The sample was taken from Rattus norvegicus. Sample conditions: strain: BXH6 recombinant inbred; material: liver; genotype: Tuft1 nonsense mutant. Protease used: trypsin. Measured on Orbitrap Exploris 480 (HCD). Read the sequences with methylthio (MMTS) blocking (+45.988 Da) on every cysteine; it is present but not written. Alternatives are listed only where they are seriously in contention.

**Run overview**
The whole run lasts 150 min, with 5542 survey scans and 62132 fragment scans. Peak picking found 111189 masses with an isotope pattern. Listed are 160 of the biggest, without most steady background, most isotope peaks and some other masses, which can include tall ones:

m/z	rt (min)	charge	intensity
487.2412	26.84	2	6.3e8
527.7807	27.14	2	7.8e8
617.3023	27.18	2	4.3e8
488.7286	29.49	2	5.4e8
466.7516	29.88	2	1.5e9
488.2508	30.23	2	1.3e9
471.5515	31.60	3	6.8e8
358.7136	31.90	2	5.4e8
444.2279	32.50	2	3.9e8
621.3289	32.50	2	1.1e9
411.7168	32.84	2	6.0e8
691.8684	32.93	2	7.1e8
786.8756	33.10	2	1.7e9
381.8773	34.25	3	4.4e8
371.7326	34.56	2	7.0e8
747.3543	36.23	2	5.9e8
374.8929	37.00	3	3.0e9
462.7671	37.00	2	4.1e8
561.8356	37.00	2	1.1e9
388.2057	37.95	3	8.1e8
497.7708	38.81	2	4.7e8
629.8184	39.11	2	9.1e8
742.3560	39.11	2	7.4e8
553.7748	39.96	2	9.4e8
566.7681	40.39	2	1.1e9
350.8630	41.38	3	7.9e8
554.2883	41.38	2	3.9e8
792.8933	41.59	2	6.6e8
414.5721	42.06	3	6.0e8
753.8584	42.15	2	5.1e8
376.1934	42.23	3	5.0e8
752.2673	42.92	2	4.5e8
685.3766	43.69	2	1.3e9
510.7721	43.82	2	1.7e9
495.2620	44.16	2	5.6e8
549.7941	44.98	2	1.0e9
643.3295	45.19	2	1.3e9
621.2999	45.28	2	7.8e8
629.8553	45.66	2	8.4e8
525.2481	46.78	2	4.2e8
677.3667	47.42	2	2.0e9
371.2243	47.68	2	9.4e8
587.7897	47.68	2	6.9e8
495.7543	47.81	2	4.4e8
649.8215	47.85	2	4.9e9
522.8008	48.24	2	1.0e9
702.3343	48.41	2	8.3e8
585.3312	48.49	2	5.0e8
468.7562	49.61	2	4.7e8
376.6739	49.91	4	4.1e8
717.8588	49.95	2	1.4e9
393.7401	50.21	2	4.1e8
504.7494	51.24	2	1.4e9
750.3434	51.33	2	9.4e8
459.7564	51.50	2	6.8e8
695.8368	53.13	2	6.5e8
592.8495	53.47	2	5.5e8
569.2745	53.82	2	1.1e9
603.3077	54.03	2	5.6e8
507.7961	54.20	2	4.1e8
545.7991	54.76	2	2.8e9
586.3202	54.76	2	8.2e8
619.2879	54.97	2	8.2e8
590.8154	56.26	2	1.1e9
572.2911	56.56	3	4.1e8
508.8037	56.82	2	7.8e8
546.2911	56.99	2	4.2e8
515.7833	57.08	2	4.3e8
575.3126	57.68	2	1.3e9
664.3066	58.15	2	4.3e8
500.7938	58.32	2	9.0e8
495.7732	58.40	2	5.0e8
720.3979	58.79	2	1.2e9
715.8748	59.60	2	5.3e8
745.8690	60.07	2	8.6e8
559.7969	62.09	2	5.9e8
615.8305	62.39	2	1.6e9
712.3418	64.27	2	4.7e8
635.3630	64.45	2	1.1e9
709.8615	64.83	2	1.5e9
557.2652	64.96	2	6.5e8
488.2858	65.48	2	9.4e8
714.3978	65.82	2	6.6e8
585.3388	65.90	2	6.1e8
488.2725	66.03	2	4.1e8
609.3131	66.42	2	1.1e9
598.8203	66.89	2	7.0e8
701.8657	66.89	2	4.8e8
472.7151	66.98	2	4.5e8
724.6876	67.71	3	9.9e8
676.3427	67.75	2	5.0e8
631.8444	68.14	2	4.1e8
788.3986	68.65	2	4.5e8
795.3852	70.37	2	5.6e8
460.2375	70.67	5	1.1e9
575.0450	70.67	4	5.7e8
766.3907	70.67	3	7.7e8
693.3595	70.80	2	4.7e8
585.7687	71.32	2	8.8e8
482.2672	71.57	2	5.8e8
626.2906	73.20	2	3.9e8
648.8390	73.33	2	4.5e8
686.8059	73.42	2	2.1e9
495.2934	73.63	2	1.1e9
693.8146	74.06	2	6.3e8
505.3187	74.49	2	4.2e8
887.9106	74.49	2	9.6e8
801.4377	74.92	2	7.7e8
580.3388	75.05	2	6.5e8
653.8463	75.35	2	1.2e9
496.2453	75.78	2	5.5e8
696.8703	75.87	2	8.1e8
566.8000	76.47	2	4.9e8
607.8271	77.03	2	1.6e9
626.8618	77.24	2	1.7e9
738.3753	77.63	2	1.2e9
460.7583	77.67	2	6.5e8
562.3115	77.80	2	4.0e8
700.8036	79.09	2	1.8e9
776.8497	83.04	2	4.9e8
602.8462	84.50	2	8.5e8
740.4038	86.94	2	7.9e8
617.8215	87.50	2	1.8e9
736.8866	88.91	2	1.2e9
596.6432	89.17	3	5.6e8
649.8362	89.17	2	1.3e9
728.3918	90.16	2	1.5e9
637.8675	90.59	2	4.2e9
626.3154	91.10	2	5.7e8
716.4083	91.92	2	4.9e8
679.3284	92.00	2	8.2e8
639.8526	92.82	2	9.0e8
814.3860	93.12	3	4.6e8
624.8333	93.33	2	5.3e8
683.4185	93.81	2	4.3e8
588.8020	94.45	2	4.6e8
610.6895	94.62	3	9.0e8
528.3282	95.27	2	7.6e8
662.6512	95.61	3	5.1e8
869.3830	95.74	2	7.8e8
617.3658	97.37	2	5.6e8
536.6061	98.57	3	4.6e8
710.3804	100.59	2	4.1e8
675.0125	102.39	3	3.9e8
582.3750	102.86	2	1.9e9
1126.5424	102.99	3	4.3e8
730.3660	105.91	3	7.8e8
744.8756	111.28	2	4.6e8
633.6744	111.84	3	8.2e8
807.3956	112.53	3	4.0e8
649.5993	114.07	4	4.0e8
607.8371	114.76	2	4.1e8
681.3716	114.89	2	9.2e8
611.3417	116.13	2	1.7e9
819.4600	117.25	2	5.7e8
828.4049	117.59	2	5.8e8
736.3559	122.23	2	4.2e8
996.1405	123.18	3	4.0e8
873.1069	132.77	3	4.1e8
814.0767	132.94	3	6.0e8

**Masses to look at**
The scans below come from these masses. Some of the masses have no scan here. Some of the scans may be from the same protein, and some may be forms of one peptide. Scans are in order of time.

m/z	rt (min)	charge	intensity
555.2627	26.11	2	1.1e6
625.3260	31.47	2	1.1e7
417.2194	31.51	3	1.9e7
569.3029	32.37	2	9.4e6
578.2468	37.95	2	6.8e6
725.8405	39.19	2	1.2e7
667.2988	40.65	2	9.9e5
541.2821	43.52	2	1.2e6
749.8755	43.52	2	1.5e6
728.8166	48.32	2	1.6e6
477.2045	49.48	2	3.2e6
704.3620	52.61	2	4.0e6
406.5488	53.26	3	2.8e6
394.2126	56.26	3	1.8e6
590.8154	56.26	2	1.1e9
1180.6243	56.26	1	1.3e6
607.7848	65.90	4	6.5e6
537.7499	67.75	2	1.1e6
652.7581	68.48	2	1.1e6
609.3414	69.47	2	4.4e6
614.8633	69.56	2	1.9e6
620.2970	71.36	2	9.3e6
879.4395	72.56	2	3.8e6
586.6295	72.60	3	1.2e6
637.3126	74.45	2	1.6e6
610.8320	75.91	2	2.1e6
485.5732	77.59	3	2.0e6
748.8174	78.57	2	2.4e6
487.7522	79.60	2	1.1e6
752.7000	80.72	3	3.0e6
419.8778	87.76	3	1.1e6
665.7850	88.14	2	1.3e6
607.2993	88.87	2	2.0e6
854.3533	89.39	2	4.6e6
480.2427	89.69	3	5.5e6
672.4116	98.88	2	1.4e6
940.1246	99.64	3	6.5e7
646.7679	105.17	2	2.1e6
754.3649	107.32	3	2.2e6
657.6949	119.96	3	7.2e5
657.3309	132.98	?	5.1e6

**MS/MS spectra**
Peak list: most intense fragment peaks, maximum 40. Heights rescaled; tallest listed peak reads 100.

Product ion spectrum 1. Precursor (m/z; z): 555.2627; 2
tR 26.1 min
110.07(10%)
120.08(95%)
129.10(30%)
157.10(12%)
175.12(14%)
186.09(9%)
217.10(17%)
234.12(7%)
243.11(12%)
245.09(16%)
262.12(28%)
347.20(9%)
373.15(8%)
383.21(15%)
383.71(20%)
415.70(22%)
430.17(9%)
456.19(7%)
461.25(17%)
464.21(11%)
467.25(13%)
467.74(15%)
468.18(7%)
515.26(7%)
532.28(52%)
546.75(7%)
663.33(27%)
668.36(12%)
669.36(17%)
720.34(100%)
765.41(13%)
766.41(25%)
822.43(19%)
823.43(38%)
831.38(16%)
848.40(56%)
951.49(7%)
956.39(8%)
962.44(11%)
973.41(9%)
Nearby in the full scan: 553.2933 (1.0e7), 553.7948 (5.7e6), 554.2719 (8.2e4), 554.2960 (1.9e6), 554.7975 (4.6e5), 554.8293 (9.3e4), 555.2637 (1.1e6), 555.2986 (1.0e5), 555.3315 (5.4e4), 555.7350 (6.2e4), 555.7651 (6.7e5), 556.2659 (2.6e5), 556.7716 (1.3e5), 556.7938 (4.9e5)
Leading candidate: FNQGMANTAR (0.99)
Labelled peaks:
y7	720.34
immonium F	120.08
y8	848.40
y5	532.28
b2	262.12
y6	663.33
y8-18^2	415.70
y4	461.25
b2-17	245.09
y8-17	831.38
y1	175.12
NQ internal	243.11
y9	962.44
QG internal	186.09
y3	347.20
b4-17	430.17
b3-17	373.15
a2	234.12
y5-17	515.26
p-17^2	546.75

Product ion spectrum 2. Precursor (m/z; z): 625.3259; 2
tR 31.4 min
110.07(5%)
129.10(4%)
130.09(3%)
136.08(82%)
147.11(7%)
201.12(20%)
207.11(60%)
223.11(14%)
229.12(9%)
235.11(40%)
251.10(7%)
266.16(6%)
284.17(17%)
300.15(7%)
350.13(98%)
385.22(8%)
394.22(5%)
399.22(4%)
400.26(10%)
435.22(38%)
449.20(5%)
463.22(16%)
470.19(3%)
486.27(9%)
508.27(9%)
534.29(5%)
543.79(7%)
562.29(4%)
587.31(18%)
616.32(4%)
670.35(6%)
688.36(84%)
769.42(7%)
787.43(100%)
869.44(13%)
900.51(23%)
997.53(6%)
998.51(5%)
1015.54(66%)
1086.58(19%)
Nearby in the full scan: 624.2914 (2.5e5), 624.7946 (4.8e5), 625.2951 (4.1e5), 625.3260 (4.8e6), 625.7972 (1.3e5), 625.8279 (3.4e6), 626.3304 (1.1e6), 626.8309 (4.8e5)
Leading candidate: YADIVTTTTHK (0.99)
Labelled peaks:
y7	787.43
b3	350.13
y6	688.36
immonium Y	136.08
y9	1015.54
a2	207.11
b2	235.11
a4	435.22
y8	900.51
VT internal	201.12
y10	1086.58
y5	587.31
y2	284.17
b4	463.22
DI internal	229.12
y9^2	508.27
y4	486.27
y3	385.22
y7-18	769.42
y10^2	543.79
ADI internal	300.15
y1	147.11
y6-18	670.35
y9-18	997.53
y2-18	266.16
immonium H	110.07
y7^2	394.22
y9-17	998.51
a5	534.29
b5	562.29
p-18^2	616.32
ADIV internal	399.22
y1-18	129.10
y1-17	130.09

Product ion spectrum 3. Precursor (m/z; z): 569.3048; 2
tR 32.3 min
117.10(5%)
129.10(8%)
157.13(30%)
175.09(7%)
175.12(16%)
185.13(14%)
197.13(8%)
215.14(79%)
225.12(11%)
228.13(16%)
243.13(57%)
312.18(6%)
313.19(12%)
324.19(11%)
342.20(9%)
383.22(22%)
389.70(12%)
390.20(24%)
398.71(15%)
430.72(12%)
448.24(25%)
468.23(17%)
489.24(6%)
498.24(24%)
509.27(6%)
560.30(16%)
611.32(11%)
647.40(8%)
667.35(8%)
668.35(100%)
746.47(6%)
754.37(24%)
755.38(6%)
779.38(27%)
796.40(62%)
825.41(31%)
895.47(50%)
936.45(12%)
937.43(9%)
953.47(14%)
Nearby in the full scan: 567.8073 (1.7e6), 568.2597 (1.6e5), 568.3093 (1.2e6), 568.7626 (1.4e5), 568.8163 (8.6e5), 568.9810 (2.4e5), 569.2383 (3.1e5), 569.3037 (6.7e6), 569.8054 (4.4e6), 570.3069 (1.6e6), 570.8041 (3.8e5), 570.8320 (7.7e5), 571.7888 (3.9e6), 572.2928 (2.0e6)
Leading candidate: EIVQGIDAHR (0.99)
Labelled peaks:
y6	668.35
a2	215.14
y7	796.40
b2	243.13
y8	895.47
y7-17	779.38
y8^2	448.24
y4	498.24
y7-17^2	390.20
y3	383.22
VQ internal	228.13
p-18^2	560.30
y1	175.12
y7^2	398.71
y7-18^2	389.70
y5	611.32
b3-18	324.19
b2-18	225.12
b3	342.20
b5-18	509.27
y2	312.18

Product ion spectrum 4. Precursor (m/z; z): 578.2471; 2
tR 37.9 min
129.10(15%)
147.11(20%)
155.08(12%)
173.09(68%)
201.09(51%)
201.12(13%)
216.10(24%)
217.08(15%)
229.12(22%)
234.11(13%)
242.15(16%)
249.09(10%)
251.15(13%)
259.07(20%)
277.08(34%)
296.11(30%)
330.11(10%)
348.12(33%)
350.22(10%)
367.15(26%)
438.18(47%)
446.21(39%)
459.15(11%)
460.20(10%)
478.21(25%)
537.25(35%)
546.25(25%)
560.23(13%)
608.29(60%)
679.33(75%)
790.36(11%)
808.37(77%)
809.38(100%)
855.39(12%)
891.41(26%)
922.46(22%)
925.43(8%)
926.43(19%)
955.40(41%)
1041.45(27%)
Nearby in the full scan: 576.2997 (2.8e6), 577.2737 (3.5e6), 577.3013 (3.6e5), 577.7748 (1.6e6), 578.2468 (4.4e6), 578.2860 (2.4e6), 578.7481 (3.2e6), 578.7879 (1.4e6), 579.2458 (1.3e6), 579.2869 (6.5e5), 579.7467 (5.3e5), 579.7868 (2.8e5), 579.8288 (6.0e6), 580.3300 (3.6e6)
Leading candidate: AEM[+15.9949]EAAVAACK (0.99)
Labelled peaks:
y8	808.37
y7	679.33
a2	173.09
y6	608.29
b2	201.09
y4	438.18
y9	955.40
y9-64^2	446.21
y5	537.25
EM[+15.9949] internal	277.08
b3	348.12
y2	296.11
y9-64	891.41
y3	367.15
y9^2	478.21
p-64^2	546.25
y1	147.11
EM[+15.9949]-18 internal	259.07
AAV internal	242.15
y1-18	129.10
b4-18	459.15
y8-18	790.36
b3-18	330.11
EM[+15.9949]-28 internal	249.09

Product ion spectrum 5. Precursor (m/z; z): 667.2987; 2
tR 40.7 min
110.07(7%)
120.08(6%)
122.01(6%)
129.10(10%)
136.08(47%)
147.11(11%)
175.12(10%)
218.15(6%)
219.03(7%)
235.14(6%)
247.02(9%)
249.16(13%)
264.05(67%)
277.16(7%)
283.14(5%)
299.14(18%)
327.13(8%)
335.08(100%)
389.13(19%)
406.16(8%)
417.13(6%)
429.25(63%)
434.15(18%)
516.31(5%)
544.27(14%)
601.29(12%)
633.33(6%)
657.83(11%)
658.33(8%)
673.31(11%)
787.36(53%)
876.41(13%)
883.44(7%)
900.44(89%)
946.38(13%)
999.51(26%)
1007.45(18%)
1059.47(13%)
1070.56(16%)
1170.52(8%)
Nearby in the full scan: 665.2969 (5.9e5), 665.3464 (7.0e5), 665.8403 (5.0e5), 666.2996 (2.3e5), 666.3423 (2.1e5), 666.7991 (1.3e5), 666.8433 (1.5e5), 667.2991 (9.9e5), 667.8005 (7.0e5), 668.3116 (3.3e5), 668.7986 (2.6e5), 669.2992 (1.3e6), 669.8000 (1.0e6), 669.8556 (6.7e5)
Leading candidate: CNAVINEDPNAK (0.99)
Labelled peaks:
b3	335.08
y8	900.44
b2	264.05
y4	429.25
y7	787.36
y9	999.51
b4	434.15
y10	1070.56
y5	544.27
y6	673.31
y1	147.11
y1-18	129.10
b2-17	247.02
a4	406.16
y2	218.15
a1	122.01
b4-17	417.13
PNA internal	283.14

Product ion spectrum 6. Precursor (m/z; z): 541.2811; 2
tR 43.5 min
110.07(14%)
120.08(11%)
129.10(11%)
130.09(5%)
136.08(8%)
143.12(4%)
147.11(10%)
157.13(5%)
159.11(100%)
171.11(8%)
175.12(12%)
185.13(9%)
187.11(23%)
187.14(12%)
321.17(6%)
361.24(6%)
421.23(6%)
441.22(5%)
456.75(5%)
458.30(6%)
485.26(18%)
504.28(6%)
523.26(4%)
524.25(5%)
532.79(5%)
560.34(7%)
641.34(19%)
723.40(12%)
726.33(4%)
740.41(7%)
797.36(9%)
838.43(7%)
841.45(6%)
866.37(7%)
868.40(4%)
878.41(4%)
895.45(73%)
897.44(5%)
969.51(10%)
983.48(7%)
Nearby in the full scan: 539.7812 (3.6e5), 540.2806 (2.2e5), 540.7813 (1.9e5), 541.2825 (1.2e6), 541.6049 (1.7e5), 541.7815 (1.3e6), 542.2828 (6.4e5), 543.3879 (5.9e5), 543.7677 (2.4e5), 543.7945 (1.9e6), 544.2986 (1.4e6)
Leading candidate: SVGDYAQTLK (0.99)
Labelled peaks:
a2	159.11
y8	895.45
b2	187.11
y6	723.40
y1-18	129.10
y1	147.11
immonium Y	136.08
y7	838.43
y5	560.34
y3	361.24
y1-17	130.09

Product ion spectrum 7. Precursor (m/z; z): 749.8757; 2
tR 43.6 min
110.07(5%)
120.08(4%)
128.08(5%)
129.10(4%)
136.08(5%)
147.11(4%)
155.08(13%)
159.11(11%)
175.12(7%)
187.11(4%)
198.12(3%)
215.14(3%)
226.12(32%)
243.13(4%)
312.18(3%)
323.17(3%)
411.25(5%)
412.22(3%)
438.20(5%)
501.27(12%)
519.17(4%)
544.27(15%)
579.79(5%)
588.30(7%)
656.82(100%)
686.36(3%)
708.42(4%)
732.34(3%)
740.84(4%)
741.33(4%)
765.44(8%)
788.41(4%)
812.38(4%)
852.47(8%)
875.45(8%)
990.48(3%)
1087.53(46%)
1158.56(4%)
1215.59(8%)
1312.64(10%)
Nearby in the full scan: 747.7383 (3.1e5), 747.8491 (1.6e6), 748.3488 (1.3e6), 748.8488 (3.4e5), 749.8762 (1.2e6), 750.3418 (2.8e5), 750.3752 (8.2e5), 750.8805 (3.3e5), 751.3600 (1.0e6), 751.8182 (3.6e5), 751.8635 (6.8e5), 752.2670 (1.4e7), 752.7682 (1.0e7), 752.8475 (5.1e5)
Leading candidate: SVPGAPDSSLSPQEK (0.99)
Labelled peaks:
y13^2	656.82
y10	1087.53
PQ internal	226.12
y10^2	544.27
PG internal	155.08
y4	501.27
a2	159.11
y13	1312.64
y8	875.45
y12	1215.59
y5	588.30
y11^2	579.79
PGAPD internal	438.20
y1-18	129.10
b2	187.11
y1	147.11
y7	788.41
y11	1158.56
y9	990.48
b4-18	323.17
PQ-28 internal	198.12
b5	412.22

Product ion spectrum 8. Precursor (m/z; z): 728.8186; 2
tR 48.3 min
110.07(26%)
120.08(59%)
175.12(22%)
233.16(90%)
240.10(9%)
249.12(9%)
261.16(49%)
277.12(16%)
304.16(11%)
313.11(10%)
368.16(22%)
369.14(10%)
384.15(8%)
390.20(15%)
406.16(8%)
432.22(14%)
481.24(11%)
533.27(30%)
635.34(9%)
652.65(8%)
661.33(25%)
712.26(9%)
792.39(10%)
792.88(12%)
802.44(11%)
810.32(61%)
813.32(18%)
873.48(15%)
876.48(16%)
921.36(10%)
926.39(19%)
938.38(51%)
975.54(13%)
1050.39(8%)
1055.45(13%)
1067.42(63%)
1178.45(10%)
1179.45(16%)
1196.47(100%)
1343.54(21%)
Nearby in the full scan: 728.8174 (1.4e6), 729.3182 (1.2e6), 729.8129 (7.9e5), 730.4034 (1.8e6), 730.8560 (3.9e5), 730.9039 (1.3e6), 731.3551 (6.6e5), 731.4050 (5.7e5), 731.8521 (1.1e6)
Leading candidate: IFEEQCQTQER (0.99)
Labelled peaks:
y9	1196.47
a2	233.16
y8	1067.42
y6	810.32
immonium F	120.08
y7	938.38
b2	261.16
y4	533.27
y5	661.33
y1	175.12
y10	1343.54
FE internal	277.12
b3	390.20
y3	432.22
y2	304.16
y7-17	921.36
y9-18	1178.45
FE-28 internal	249.12
y8-17	1050.39
FEE internal	406.16

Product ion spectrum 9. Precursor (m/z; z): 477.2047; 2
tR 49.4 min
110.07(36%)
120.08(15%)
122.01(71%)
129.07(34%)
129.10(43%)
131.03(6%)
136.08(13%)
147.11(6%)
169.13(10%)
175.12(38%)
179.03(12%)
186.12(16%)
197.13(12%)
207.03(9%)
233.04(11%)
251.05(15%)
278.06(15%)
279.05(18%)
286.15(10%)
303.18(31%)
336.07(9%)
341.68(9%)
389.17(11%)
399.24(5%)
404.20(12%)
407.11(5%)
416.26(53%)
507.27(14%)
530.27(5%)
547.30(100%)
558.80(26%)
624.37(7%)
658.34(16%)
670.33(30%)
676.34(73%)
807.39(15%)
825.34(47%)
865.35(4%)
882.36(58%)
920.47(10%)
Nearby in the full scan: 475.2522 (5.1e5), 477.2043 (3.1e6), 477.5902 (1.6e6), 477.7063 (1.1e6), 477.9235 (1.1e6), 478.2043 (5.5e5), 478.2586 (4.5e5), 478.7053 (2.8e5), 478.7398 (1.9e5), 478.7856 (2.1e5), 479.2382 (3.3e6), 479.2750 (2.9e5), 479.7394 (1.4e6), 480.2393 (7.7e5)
Leading candidate: AGCEMLQR (0.99)
Labelled peaks:
y4	547.30
y5	676.34
y7	882.36
y3	416.26
y6	825.34
y1	175.12
b2	129.07
y2	303.18
CE internal	279.05
y5-18	658.34
CE-28 internal	251.05
b3	278.06
GC-28 internal	179.03
y2-17	286.15
GC internal	207.03
GCE internal	336.07
b4	407.11
y4-17	530.27
y3-17	399.24

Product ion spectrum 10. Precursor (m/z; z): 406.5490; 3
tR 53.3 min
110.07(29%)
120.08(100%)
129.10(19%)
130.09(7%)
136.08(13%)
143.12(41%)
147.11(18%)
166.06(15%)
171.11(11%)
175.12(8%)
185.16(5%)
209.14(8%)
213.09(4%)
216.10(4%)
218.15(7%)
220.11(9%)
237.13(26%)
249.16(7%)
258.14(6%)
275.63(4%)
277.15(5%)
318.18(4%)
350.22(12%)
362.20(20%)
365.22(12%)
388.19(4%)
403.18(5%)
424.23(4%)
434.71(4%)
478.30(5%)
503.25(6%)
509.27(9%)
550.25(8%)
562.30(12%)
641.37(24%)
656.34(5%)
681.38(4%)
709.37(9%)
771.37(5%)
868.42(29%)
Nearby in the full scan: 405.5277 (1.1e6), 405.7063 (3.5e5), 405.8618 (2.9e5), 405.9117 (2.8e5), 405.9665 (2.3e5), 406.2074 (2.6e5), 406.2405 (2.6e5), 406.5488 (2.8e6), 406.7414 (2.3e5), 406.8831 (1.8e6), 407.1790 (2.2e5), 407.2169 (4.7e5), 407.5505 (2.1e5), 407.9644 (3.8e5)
Leading candidate: LVHPDFFSQK (0.99)
Labelled peaks:
immonium F	120.08
immonium H	110.07
y7	868.42
VH internal	237.13
y3	362.20
y1-18	129.10
y1	147.11
b3	350.22
b5	562.30
b6	709.37
y4	509.27
VH-28 internal	209.14
y1-17	130.09
y2-17	258.14
y8^2	503.25
y5	656.34
a2	185.16
y6	771.37
a6	681.38
SQ internal	216.10
PD internal	213.09
y7^2	434.71

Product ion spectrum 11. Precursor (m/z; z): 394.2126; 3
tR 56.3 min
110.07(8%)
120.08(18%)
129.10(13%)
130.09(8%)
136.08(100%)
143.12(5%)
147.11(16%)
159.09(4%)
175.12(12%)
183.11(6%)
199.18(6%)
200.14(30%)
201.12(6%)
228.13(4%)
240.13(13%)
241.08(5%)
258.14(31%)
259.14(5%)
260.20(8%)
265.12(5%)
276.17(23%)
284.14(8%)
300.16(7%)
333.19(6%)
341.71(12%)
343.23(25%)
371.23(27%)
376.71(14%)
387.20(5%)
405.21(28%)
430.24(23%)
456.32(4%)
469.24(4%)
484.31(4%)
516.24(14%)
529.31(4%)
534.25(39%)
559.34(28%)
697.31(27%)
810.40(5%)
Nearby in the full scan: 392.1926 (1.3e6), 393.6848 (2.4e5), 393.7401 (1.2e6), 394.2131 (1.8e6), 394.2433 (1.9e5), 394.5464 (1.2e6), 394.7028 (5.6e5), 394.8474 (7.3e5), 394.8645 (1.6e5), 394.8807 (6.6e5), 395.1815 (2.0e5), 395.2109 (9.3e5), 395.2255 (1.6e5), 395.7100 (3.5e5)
Leading candidate: ISGLIYEETR (0.99)
Labelled peaks:
immonium Y	136.08
y4	534.25
b3	258.14
y3	405.21
b4	371.23
y5	697.31
a4	343.23
y2	276.17
y4-18	516.24
b3-18	240.13
y1	175.12
b2-18	183.11
b2	201.12
y3-18	387.20
y2-17	259.14
y6	810.40
a5	456.32
b5	484.31

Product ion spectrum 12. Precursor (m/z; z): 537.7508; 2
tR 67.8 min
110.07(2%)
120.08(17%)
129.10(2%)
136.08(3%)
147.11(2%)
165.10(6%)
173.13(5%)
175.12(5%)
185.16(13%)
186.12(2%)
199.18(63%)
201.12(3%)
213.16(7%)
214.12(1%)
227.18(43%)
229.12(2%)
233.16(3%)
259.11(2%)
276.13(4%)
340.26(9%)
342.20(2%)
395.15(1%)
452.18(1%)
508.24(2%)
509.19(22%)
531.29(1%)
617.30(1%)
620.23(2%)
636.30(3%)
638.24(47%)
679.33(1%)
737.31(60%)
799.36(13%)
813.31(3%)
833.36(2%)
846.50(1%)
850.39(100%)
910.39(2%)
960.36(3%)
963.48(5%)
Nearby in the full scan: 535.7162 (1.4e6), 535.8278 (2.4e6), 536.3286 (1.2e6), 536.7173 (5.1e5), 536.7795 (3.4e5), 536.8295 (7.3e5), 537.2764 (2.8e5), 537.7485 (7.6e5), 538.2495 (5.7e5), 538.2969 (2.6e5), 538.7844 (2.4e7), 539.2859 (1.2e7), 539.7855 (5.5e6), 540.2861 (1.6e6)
Leading candidate: FQYQLACR (0.90)
Labelled peaks:
immonium F	120.08
y6	799.36
y1	175.12
b2	276.13
y5	636.30
immonium Y	136.08
b2-17	259.11
y7-17	910.39
y4	508.24
y3	395.15

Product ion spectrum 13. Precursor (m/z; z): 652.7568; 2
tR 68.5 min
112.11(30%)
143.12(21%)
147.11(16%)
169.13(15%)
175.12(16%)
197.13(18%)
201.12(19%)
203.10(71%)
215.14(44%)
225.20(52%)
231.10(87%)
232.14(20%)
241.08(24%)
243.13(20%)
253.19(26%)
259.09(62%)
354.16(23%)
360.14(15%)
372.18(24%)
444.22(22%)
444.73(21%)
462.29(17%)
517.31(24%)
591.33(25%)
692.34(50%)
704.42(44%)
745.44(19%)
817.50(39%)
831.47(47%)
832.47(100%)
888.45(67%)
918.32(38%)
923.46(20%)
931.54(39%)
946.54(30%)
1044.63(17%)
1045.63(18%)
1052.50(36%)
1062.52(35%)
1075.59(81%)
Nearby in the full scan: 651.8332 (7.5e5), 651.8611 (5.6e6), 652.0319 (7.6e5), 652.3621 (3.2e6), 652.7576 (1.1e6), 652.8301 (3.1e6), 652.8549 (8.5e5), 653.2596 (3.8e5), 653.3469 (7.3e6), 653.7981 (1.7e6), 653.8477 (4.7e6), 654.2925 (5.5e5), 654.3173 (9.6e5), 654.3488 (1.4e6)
Leading candidate: ESGICMDSGGFR (0.60)
Labelled peaks:
y8	918.32
y1	175.12
Apparently also in the isolation window: TEEELLETTLK (2+), giving y1 147.11, b2 231.10, b3 360.14, y4 462.29, y6 704.42, y7 817.50, y8 946.54, y9 1075.59

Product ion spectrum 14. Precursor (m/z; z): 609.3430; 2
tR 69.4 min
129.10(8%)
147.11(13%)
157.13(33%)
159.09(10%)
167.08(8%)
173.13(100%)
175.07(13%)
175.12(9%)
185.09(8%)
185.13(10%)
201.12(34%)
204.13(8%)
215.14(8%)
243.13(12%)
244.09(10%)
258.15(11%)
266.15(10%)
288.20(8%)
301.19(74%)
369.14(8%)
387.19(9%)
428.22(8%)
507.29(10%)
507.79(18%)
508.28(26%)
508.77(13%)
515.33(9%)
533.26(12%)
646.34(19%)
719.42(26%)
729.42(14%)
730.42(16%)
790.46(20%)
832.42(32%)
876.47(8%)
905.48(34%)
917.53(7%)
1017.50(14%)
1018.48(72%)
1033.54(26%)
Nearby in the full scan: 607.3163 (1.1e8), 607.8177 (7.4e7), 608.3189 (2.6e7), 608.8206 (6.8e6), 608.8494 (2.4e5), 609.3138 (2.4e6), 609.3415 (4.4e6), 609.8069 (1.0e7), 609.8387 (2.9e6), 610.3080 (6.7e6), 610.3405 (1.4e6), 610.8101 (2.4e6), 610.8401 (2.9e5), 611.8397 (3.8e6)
Leading candidate: AIQDAGFQVLR (0.90)
Labelled peaks:
y8	905.48
a2	157.13
y9-18^2	508.28
y6	719.42
y9	1033.54
y7	790.46
DAG internal	244.09
b2	185.13
y4	515.33
y1	175.12
y2	288.20
Apparently also in the isolation window: SLGQWLQEEK (2+), giving y1 147.11, b2 201.12, b3 258.15, y4 533.26, y5 646.34, y6 832.42, y8 1017.50

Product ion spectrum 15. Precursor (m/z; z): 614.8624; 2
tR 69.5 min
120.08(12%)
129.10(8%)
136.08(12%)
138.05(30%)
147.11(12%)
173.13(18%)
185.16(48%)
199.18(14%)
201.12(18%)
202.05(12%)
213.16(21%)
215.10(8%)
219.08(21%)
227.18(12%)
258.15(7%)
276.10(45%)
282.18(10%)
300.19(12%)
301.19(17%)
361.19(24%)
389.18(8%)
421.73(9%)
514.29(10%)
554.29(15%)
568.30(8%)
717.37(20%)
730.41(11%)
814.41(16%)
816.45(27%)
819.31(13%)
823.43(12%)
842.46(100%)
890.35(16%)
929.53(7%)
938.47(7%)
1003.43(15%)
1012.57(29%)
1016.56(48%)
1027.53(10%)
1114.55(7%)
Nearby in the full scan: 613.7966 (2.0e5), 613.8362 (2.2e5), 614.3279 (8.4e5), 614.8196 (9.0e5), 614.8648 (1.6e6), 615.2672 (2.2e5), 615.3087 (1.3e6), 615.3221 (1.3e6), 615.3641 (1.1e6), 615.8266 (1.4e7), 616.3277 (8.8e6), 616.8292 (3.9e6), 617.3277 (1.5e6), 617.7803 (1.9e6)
Leading candidate: LVSIVAEQLEK (0.99)
Labelled peaks:
a2	185.16
y9	1016.56
y7	816.45
b2	213.16
y6	717.37
y1	147.11
b3	300.19
b3-18	282.18
y1-18	129.10
y8	929.53
y2-18	258.15
Apparently also in the isolation window: AM[+15.9949]GLPEDLIQK (2+), giving b2 219.08, b3 276.10, b4 389.18, y7 842.46, y9 1012.57

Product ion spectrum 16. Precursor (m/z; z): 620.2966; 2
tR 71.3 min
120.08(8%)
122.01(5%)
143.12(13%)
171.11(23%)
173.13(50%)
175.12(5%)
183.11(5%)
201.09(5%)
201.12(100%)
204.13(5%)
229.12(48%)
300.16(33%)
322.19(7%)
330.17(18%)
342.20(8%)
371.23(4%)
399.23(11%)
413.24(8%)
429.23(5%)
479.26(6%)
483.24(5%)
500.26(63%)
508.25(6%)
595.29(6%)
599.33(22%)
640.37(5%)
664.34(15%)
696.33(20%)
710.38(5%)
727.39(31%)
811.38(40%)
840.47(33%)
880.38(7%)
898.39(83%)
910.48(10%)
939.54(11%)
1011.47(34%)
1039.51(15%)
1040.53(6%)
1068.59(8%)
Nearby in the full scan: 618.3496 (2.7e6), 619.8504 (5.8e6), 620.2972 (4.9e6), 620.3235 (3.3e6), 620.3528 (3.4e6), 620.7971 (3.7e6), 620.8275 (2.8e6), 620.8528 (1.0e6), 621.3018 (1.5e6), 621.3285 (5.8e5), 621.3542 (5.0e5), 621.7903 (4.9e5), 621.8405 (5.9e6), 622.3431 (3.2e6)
Leading candidate: DIISDTSGEFR (0.99)
Labelled peaks:
a2	201.12
y8	898.39
b2	229.12
y9	1011.47
y6	696.33
b3	342.20
immonium F	120.08
y8-18	880.38
y2	322.19
y5	595.29
y4	508.25
y1	175.12
b4	429.23
Apparently also in the isolation window: VAEVLQVPPMR (2+), giving b2 171.11, b3 300.16, b4 399.23, y4 500.26, y5 599.33, b6 640.37, y6 727.39, y7 840.47, y8 939.54, y9 1068.59

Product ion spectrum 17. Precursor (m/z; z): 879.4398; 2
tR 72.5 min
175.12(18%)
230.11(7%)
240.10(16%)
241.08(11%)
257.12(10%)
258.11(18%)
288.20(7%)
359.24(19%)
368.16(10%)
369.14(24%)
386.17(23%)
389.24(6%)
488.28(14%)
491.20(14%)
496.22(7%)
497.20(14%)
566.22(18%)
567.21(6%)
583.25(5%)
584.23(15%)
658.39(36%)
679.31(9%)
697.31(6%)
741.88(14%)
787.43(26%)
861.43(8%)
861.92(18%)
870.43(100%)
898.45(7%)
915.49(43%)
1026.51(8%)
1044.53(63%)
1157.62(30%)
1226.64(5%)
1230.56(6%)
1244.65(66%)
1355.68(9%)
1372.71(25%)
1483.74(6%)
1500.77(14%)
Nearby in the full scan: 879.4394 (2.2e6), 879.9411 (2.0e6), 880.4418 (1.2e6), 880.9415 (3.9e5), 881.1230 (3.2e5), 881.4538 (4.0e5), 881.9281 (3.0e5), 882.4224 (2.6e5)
Leading candidate: QEQQSLEQEGLEALR (0.99)
Labelled peaks:
p-18^2	870.43
y11	1244.65
y9	1044.53
y8	915.49
y6	658.39
y10	1157.62
y7	787.43
y12	1372.71
b3-17	369.14
b3	386.17
y3	359.24
y1	175.12
b2	258.11
b2-18	240.10
b5-17	584.23
y13-18^2	741.88
b4-17	497.20
y4	488.28
y13	1500.77
b2-17	241.08
b3-18	368.16
QQ internal	257.12
y12-17	1355.68
y9-18	1026.51
a2	230.11
y2	288.20
b4-18	496.22
y8-17	898.45
y13-17	1483.74
b6-17	697.31
y11-18	1226.64
b5-18	583.25

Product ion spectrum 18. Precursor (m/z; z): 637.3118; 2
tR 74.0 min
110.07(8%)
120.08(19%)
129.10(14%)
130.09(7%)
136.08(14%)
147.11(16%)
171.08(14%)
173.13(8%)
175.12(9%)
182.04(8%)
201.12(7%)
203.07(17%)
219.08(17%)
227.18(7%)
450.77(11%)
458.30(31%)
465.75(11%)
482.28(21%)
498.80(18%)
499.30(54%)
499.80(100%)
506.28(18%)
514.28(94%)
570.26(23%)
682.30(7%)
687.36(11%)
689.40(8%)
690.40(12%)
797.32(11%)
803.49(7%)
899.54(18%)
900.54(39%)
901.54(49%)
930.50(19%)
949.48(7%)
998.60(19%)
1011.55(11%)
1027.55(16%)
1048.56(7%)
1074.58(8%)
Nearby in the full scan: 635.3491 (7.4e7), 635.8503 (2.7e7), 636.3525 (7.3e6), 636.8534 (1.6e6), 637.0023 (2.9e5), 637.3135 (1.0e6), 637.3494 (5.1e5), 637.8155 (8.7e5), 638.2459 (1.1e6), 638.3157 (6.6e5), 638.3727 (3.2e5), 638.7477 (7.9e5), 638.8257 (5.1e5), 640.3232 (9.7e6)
Leading candidate: DMPPLM[+15.9949]DPTLK (0.90)
Labelled peaks:
y9^2	514.28
y4	458.30
PPLM[+15.9949]D internal	570.26
y9-64^2	482.28
y8	930.50
a2	219.08
y9	1027.55
y1	147.11
y1-18	129.10
y8^2	465.75
y1-17	130.09

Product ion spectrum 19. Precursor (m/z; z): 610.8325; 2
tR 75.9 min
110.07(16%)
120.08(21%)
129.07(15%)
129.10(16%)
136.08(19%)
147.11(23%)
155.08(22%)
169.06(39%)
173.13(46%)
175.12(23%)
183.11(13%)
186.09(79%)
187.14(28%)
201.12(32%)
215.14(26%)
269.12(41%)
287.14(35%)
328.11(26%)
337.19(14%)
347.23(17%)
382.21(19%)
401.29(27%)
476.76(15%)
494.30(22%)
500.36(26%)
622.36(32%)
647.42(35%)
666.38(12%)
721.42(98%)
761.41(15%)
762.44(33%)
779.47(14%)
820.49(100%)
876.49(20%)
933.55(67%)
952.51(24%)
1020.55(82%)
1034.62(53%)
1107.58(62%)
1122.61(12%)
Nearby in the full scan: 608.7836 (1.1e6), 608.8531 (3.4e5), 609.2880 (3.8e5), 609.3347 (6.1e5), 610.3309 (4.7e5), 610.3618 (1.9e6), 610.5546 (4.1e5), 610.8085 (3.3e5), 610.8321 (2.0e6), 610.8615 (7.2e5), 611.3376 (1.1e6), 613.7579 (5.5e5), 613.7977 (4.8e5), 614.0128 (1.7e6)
Leading candidate: LSSGNDFVLLR (0.90)
Labelled peaks:
y9	1020.55
y10	1107.58
a2	173.13
y5	647.42
b2	201.12
y3	401.29
y4	500.36
y1	175.12
immonium F	120.08
y7	876.49
b2-18	183.11

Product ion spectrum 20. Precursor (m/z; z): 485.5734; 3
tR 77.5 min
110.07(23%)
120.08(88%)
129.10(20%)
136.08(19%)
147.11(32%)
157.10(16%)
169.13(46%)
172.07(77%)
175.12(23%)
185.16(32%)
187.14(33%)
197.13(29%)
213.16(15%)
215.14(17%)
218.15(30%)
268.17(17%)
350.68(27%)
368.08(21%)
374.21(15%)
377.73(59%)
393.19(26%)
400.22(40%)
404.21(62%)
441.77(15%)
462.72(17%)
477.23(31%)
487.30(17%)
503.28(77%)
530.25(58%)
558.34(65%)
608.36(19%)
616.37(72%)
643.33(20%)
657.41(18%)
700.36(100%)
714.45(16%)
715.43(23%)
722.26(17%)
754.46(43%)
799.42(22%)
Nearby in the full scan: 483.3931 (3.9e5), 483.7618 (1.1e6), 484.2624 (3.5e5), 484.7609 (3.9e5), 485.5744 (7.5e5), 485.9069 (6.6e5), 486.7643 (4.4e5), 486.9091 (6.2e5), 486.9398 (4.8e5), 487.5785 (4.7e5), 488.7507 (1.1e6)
Leading candidate: CM[+15.9949]ALSTAVLVGEAK (0.99)
Labelled peaks:
y5	503.28
y6	616.37
y4	404.21
y1	147.11
y2	218.15
y7	715.43
b3	368.08
y1-18	129.10
b7-18	722.26

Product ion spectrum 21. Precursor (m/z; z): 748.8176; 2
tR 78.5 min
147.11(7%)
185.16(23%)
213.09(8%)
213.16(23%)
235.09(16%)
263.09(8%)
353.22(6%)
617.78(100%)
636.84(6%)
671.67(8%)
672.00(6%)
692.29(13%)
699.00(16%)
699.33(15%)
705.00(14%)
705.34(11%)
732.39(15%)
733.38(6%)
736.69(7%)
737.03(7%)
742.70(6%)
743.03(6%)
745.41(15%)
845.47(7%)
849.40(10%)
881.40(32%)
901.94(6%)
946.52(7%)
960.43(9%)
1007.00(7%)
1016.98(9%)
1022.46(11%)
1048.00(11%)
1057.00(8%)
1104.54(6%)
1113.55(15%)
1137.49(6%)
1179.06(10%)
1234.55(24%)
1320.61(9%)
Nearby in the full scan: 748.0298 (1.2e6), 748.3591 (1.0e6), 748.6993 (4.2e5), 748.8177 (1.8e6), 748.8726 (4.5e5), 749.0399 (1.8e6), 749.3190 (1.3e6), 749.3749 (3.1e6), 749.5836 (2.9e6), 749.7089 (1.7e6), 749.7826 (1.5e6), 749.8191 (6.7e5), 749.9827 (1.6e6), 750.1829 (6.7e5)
Leading candidate: ICPDCQGPLTETK (0.90)
Labelled peaks:
y11^2	617.78
y11	1234.55
a2	235.09
y7	745.41
y9	1022.46
b2	263.09
y1	147.11
y10	1137.49

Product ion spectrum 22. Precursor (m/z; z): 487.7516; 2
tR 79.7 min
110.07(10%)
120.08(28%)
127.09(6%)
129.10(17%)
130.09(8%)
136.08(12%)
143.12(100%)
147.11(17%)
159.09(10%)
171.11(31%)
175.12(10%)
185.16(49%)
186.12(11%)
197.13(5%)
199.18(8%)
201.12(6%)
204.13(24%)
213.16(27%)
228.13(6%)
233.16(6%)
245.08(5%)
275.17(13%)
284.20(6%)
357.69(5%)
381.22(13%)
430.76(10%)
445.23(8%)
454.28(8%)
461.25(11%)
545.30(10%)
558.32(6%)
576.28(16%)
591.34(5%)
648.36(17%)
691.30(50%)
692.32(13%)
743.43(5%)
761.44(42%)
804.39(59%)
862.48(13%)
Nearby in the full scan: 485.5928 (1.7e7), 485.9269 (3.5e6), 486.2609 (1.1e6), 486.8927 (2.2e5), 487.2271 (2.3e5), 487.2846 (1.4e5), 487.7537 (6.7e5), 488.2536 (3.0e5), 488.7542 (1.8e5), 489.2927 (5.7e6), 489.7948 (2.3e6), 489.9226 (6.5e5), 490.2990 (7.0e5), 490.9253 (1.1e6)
Leading candidate: GLLDDWAGK (0.99)
Labelled peaks:
a2	143.12
y7	804.39
y6	691.30
b2	171.11
y2	204.13
y1-18	129.10
y1	147.11
y5	576.28
y3	275.17
y2-18	186.12
y4	461.25
immonium W	159.09
y1-17	130.09
b3	284.20

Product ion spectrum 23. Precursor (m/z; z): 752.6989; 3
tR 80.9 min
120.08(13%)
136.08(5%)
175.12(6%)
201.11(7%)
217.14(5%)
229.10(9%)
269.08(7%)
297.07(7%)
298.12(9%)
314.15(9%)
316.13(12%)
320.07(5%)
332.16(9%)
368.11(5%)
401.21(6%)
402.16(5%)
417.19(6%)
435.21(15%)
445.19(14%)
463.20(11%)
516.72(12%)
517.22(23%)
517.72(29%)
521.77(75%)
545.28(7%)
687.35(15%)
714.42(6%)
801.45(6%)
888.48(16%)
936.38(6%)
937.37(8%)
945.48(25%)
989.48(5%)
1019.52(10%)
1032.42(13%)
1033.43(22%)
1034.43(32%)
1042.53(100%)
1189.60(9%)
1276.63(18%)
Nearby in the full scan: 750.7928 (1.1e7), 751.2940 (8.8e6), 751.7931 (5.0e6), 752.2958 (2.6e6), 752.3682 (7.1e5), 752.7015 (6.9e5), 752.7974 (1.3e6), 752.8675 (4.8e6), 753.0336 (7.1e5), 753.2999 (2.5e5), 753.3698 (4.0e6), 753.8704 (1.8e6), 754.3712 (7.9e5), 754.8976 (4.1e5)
Leading candidate: no reliable match

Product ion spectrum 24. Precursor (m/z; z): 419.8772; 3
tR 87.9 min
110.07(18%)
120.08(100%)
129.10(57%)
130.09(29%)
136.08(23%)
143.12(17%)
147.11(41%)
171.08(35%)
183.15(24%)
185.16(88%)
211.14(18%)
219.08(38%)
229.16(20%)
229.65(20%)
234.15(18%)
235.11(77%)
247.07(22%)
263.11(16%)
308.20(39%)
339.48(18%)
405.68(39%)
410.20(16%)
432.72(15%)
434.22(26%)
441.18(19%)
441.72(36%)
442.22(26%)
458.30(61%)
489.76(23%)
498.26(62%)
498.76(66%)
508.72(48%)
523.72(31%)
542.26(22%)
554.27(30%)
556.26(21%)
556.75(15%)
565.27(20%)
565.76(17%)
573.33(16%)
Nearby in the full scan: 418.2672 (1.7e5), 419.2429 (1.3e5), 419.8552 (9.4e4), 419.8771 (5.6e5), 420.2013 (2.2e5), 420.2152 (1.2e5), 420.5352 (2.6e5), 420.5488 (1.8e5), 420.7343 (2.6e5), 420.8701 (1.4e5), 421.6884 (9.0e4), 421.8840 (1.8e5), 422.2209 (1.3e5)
Leading candidate: DMPPLMDPTLK (0.99)
Labelled peaks:
y4	458.30
y1-18	129.10
y1	147.11
PPL internal	308.20
a2	219.08
b5	554.27
y1-17	130.09
b2	247.07
y4^2	229.65
b4	441.18
y5	573.33

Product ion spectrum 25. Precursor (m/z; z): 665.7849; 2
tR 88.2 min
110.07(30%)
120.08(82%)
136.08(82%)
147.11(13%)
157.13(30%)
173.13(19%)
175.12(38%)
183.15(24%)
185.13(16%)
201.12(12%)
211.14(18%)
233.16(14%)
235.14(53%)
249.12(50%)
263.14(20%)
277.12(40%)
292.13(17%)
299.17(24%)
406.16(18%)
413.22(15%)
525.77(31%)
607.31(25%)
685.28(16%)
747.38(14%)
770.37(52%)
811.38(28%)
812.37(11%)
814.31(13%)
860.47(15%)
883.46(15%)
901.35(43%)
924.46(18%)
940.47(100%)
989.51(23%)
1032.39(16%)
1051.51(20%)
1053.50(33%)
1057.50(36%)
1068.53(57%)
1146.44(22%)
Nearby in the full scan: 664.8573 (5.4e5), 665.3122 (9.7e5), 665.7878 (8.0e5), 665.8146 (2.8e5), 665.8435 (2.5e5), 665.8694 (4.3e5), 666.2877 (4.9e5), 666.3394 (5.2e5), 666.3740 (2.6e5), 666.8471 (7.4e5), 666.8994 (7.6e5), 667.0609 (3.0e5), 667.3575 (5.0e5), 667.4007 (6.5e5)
Leading candidate: ALNMSEFVCDR (0.99)
Labelled peaks:
immonium F	120.08
y7	901.35
y1	175.12
a2	157.13
b3	299.17
y9	1146.44
y5	685.28
b2	185.13
y8	1032.39
y6	814.31
Apparently also in the isolation window: VYQGLYCVAIR (2+), giving b2 263.14, y5 607.31, y6 770.37, y8 940.47, y9 1068.53

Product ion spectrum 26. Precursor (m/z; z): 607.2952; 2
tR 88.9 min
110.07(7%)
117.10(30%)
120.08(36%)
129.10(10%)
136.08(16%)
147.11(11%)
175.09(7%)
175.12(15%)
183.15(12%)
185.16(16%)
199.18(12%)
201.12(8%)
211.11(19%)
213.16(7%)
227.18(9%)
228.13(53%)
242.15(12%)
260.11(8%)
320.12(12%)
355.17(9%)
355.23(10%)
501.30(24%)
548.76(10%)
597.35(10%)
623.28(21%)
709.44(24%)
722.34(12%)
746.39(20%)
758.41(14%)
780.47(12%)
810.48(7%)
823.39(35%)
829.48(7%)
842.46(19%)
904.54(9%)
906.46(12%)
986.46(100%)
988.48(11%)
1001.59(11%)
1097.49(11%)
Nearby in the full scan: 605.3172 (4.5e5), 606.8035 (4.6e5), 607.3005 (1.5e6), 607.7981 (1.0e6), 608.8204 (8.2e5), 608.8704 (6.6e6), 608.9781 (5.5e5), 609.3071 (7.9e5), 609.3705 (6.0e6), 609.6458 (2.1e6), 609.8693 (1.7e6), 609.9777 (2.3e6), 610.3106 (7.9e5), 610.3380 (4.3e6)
Leading candidate: VQYTVCIWR (0.99)
Labelled peaks:
y7	986.46
b2	228.13
y6	823.39
y4	623.28
b2-17	211.11
immonium Y	136.08
y1	175.12
y5	722.34
y8-17	1097.49
y8-18^2	548.76
TV internal	201.12

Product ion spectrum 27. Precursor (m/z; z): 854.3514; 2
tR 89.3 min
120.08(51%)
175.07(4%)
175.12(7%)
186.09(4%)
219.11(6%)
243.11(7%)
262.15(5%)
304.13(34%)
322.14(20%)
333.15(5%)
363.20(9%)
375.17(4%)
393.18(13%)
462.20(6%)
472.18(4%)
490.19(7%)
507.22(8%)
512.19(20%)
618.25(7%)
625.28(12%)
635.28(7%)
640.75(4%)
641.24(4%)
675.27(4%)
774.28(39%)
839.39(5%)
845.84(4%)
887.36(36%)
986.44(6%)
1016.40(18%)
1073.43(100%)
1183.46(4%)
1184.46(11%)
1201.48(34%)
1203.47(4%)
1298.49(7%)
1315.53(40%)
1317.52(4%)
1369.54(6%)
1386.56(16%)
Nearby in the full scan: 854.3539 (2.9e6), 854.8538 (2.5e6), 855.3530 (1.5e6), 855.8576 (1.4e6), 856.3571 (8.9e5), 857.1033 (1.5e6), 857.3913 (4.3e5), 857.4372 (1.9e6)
Leading candidate: SSFANQGEICLCTSR (0.99)
Labelled peaks:
y9	1073.43
immonium F	120.08
y11	1315.53
y6	774.28
y7	887.36
b3-18	304.13
y10	1201.48
y4	512.19
b3	322.14
y8	1016.40
y12	1386.56
b4	393.18
y5	625.28
y10-17	1184.46
y3	363.20
b5	507.22
NQ internal	243.11
b6-17	618.25
y11-17	1298.49
b5-17	490.19
y1	175.12
b6	635.28
FA internal	219.11
y12-17	1369.54
FAN internal	333.15
y2	262.15
b7-17	675.27
b4-18	375.17
b2	175.07
AN internal	186.09
y10-18	1183.46
p-17^2	845.84

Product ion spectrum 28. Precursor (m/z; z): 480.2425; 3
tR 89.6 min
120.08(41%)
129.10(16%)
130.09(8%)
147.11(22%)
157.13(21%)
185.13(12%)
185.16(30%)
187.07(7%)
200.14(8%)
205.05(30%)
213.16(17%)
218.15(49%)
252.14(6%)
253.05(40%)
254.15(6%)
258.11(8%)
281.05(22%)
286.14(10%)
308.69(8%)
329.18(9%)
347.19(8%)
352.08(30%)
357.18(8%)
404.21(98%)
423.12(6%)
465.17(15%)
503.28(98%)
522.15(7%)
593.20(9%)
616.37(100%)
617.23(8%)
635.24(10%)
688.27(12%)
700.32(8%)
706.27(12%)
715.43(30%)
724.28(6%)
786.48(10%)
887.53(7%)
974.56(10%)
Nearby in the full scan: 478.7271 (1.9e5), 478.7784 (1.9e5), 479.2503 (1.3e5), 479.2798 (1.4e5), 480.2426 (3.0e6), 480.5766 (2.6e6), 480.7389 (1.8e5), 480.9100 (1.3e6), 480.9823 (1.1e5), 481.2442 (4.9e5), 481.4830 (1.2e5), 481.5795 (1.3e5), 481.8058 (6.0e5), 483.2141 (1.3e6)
Compared with scan 20, the neutral mass is about 15.99 Da lighter. The peaks in common include that scan's y1, y2, y4, y5, y6 and y7. Shifted by that mass: that scan's b3 to 352.08.
Leading candidate: CMALSTAVLVGEAK (0.99)
Labelled peaks:
y6	616.37
y5	503.28
y4	404.21
y2	218.15
a2	253.05
VL-28 internal	185.16
y7	715.43
b3	352.08
b2	281.05
y1	147.11
AL-28 internal	157.13
VL internal	213.16
y1-18	129.10
b4	465.17
b7-18	706.27
AL internal	185.13
y8	786.48
VGE internal	286.14
y3-18	329.18
y1-17	130.09
y6^2	308.69
GEA internal	258.11
y2-18	200.14
y3	347.19
VGEA internal	357.18
GE internal	187.07
b7	724.28
y5^2	252.14

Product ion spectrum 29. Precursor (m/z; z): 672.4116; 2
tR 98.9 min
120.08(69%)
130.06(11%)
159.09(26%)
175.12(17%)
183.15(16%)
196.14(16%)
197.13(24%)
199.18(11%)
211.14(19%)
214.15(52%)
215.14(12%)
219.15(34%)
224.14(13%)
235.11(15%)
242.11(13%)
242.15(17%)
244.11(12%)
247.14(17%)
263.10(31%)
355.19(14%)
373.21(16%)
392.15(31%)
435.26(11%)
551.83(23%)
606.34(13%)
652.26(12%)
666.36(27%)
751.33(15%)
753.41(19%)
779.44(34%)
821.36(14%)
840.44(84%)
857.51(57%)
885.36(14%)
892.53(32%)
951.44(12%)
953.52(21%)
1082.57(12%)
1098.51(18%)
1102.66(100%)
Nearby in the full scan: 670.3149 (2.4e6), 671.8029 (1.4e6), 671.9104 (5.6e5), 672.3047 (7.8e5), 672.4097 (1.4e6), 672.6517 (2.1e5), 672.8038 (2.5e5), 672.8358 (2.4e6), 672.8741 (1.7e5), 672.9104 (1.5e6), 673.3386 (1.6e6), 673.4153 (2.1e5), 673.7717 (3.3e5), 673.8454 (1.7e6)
Leading candidate: QLPLLLYQVTR (0.99)
Labelled peaks:
y9	1102.66
a2	214.15
y6	779.44
y7	892.53
y5	666.36
y9^2	551.83
y1	175.12
b2	242.15
b2-18	224.14
b4-17	435.26

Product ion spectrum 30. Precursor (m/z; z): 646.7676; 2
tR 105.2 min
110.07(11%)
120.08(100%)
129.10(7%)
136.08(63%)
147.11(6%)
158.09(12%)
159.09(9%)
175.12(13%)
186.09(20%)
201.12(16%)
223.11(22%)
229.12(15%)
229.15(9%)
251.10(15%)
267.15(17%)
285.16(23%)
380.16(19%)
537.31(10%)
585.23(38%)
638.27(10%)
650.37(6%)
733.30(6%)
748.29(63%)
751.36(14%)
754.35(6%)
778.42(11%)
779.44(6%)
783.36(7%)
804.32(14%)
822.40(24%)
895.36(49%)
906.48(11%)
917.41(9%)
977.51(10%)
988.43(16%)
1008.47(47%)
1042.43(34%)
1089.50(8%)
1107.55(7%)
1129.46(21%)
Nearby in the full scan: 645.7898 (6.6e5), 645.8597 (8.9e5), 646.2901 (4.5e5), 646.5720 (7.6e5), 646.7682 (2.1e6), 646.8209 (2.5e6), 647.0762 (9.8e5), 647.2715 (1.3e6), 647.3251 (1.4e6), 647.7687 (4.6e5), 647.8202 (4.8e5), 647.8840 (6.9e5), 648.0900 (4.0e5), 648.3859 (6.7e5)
Leading candidate: YSFFYGCGFR (0.99)
Labelled peaks:
immonium F	120.08
y6	748.29
immonium Y	136.08
y7	895.36
y5	585.23
y8	1042.43
a2	223.11
y9	1129.46
b3-18	380.16
b2	251.10
y1	175.12
y1-17	158.09
Apparently also in the isolation window: NAVWALSNLCR (2+), giving b2 186.09, b3 285.16, y5 638.27, y6 751.36, y7 822.40, y8 1008.47

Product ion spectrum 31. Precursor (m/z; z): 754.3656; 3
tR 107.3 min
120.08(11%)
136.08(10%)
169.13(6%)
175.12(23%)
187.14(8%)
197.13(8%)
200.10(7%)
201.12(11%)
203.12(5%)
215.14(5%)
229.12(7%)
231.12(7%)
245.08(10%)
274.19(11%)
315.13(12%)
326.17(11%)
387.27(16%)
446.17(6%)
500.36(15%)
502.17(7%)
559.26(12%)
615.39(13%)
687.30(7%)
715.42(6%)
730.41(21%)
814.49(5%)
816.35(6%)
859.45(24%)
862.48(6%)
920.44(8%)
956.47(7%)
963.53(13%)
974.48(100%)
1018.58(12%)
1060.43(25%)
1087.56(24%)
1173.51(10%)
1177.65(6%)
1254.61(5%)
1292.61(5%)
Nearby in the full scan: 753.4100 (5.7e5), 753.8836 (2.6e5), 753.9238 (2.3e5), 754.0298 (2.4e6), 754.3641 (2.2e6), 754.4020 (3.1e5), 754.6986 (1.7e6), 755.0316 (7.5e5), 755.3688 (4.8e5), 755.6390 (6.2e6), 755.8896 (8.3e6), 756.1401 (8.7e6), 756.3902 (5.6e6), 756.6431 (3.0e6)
Leading candidate: AQDMLQEEDLIDEDDILVR picked at isotope +1 (0.90)
Labelled peaks:
y8	974.48
b9	1060.43
y9	1087.56
y7	859.45
y1	175.12
y6	730.41
y3	387.27
y4	500.36
y5	615.39
b5	559.26
b3	315.13
y2	274.19
DL-28 internal	201.12
b10	1173.51
ED internal	245.08
y8-18	956.47
DL internal	229.12
b2	200.10
QEED internal	502.17
b7	816.35
b4	446.17

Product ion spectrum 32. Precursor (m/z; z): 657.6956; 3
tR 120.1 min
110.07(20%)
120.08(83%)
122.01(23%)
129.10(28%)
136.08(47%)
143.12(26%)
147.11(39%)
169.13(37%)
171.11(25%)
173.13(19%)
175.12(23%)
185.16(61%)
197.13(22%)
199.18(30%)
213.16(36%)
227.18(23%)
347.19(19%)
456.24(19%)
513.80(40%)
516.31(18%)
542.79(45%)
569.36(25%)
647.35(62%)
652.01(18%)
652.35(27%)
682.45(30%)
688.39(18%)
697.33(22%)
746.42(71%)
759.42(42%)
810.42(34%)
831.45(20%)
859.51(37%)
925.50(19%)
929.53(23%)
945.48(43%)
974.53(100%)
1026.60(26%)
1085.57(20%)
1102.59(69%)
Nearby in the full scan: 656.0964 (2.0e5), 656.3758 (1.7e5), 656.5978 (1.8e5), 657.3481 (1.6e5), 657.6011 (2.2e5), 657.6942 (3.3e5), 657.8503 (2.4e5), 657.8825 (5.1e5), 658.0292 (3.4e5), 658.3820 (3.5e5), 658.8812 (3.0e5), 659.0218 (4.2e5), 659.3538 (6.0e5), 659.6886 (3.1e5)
Leading candidate: RWLLLCNPGLADLIAEK (0.99)
Labelled peaks:
b7	945.48
y7	759.42
y10^2	513.80
y1	147.11
b5	682.45
y1-18	129.10
p-17^3+i	652.35
y10	1026.60
b4	569.36
y9	929.53
b6	831.45
y3	347.19
p-17^3	652.01
y6	688.39

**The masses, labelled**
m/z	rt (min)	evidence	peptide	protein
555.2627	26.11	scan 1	FNQGMANTAR	Creld2
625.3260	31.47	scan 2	YADIVTTTTHK	Shmt2
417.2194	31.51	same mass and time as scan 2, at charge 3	YADIVTTTTHK	Shmt2
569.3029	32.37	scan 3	EIVQGIDAHR	Fggy
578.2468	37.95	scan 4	AEM[+15.9949]EAAVAACK	Aldh6a1
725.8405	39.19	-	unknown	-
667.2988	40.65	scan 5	CNAVINEDPNAK	Kif1b
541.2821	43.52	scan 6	SVGDYAQTLK	Tmem209
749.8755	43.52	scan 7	SVPGAPDSSLSPQEK	Tyw1
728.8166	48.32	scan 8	IFEEQCQTQER	Pik3r1
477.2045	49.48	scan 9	AGCEMLQR	Scrn2
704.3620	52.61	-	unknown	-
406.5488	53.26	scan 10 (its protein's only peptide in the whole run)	LVHPDFFSQK	Hscb (rests on one peptide)
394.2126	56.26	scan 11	ISGLIYEETR	H4c2
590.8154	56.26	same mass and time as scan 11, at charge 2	ISGLIYEETR	H4c2
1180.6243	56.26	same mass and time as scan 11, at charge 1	ISGLIYEETR	H4c2
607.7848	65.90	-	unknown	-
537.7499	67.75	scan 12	FQYQLACR	Tmem209
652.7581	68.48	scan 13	ESGICMDSGGFR (uncertain)	Scrn2, if the peptide is right
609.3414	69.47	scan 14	AIQDAGFQVLR	Inmt
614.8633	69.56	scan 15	LVSIVAEQLEK	Ogt
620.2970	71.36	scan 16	DIISDTSGEFR	Anxa2
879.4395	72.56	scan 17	QEQQSLEQEGLEALR	Scrn2
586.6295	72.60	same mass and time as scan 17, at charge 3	QEQQSLEQEGLEALR	Scrn2
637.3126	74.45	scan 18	DMPPLM[+15.9949]DPTLK	Gstt3
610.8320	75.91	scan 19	LSSGNDFVLLR	C4
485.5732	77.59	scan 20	CM[+15.9949]ALSTAVLVGEAK	Aldh6a1
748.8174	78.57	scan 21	ICPDCQGPLTETK	Pars2
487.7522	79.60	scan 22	GLLDDWAGK	Macf1
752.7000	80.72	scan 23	unknown	-
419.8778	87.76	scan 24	DMPPLMDPTLK	Gstt3
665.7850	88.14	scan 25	ALNMSEFVCDR	Usp4
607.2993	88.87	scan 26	VQYTVCIWR	C4
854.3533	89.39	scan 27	SSFANQGEICLCTSR	Aldh8a1
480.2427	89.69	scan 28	CMALSTAVLVGEAK	Aldh6a1
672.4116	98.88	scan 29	QLPLLLYQVTR	Pars2
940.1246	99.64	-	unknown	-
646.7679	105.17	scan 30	YSFFYGCGFR	Carotenoid-cleaving dioxygenase, mitochondrial (Q7TP70)
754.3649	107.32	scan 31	AQDMLQEEDLIDEDDILVR picked at isotope +1	-
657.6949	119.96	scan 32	RWLLLCNPGLADLIAEK	Pygl
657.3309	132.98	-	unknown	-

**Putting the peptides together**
- Scans 4, 20 and 28: 2 peptides of Methylmalonate-semialdehyde/malonate-semialdehyde dehydrogenase [acylating], mitochondrial (Aldh6a1, Q02253). These scans cover residues 77-87 and 317-330 of its 535 residues.
- Scans 6 and 12: 2 peptides of Transmembrane protein 209 (Tmem209, Q68FR5). These scans cover residues 278-287 and 289-296 of its 561 residues.
- Scans 9 and 17: 2 peptides of Secernin-2 (Scrn2, Q6AYR8). These scans cover residues 248-255 and 379-393 of its 423 residues. Scan 13 may belong here too.
- Scans 19 and 26: 2 peptides of Complement C4 (C4, P08649). These scans cover residues 74-84 and 1459-1467 of its 1737 residues.
- Scans 21 and 29: 2 peptides of Probable proline--tRNA ligase, mitochondrial (Pars2, Q5M7W7). These scans cover residues 176-186 and 291-303 of its 475 residues.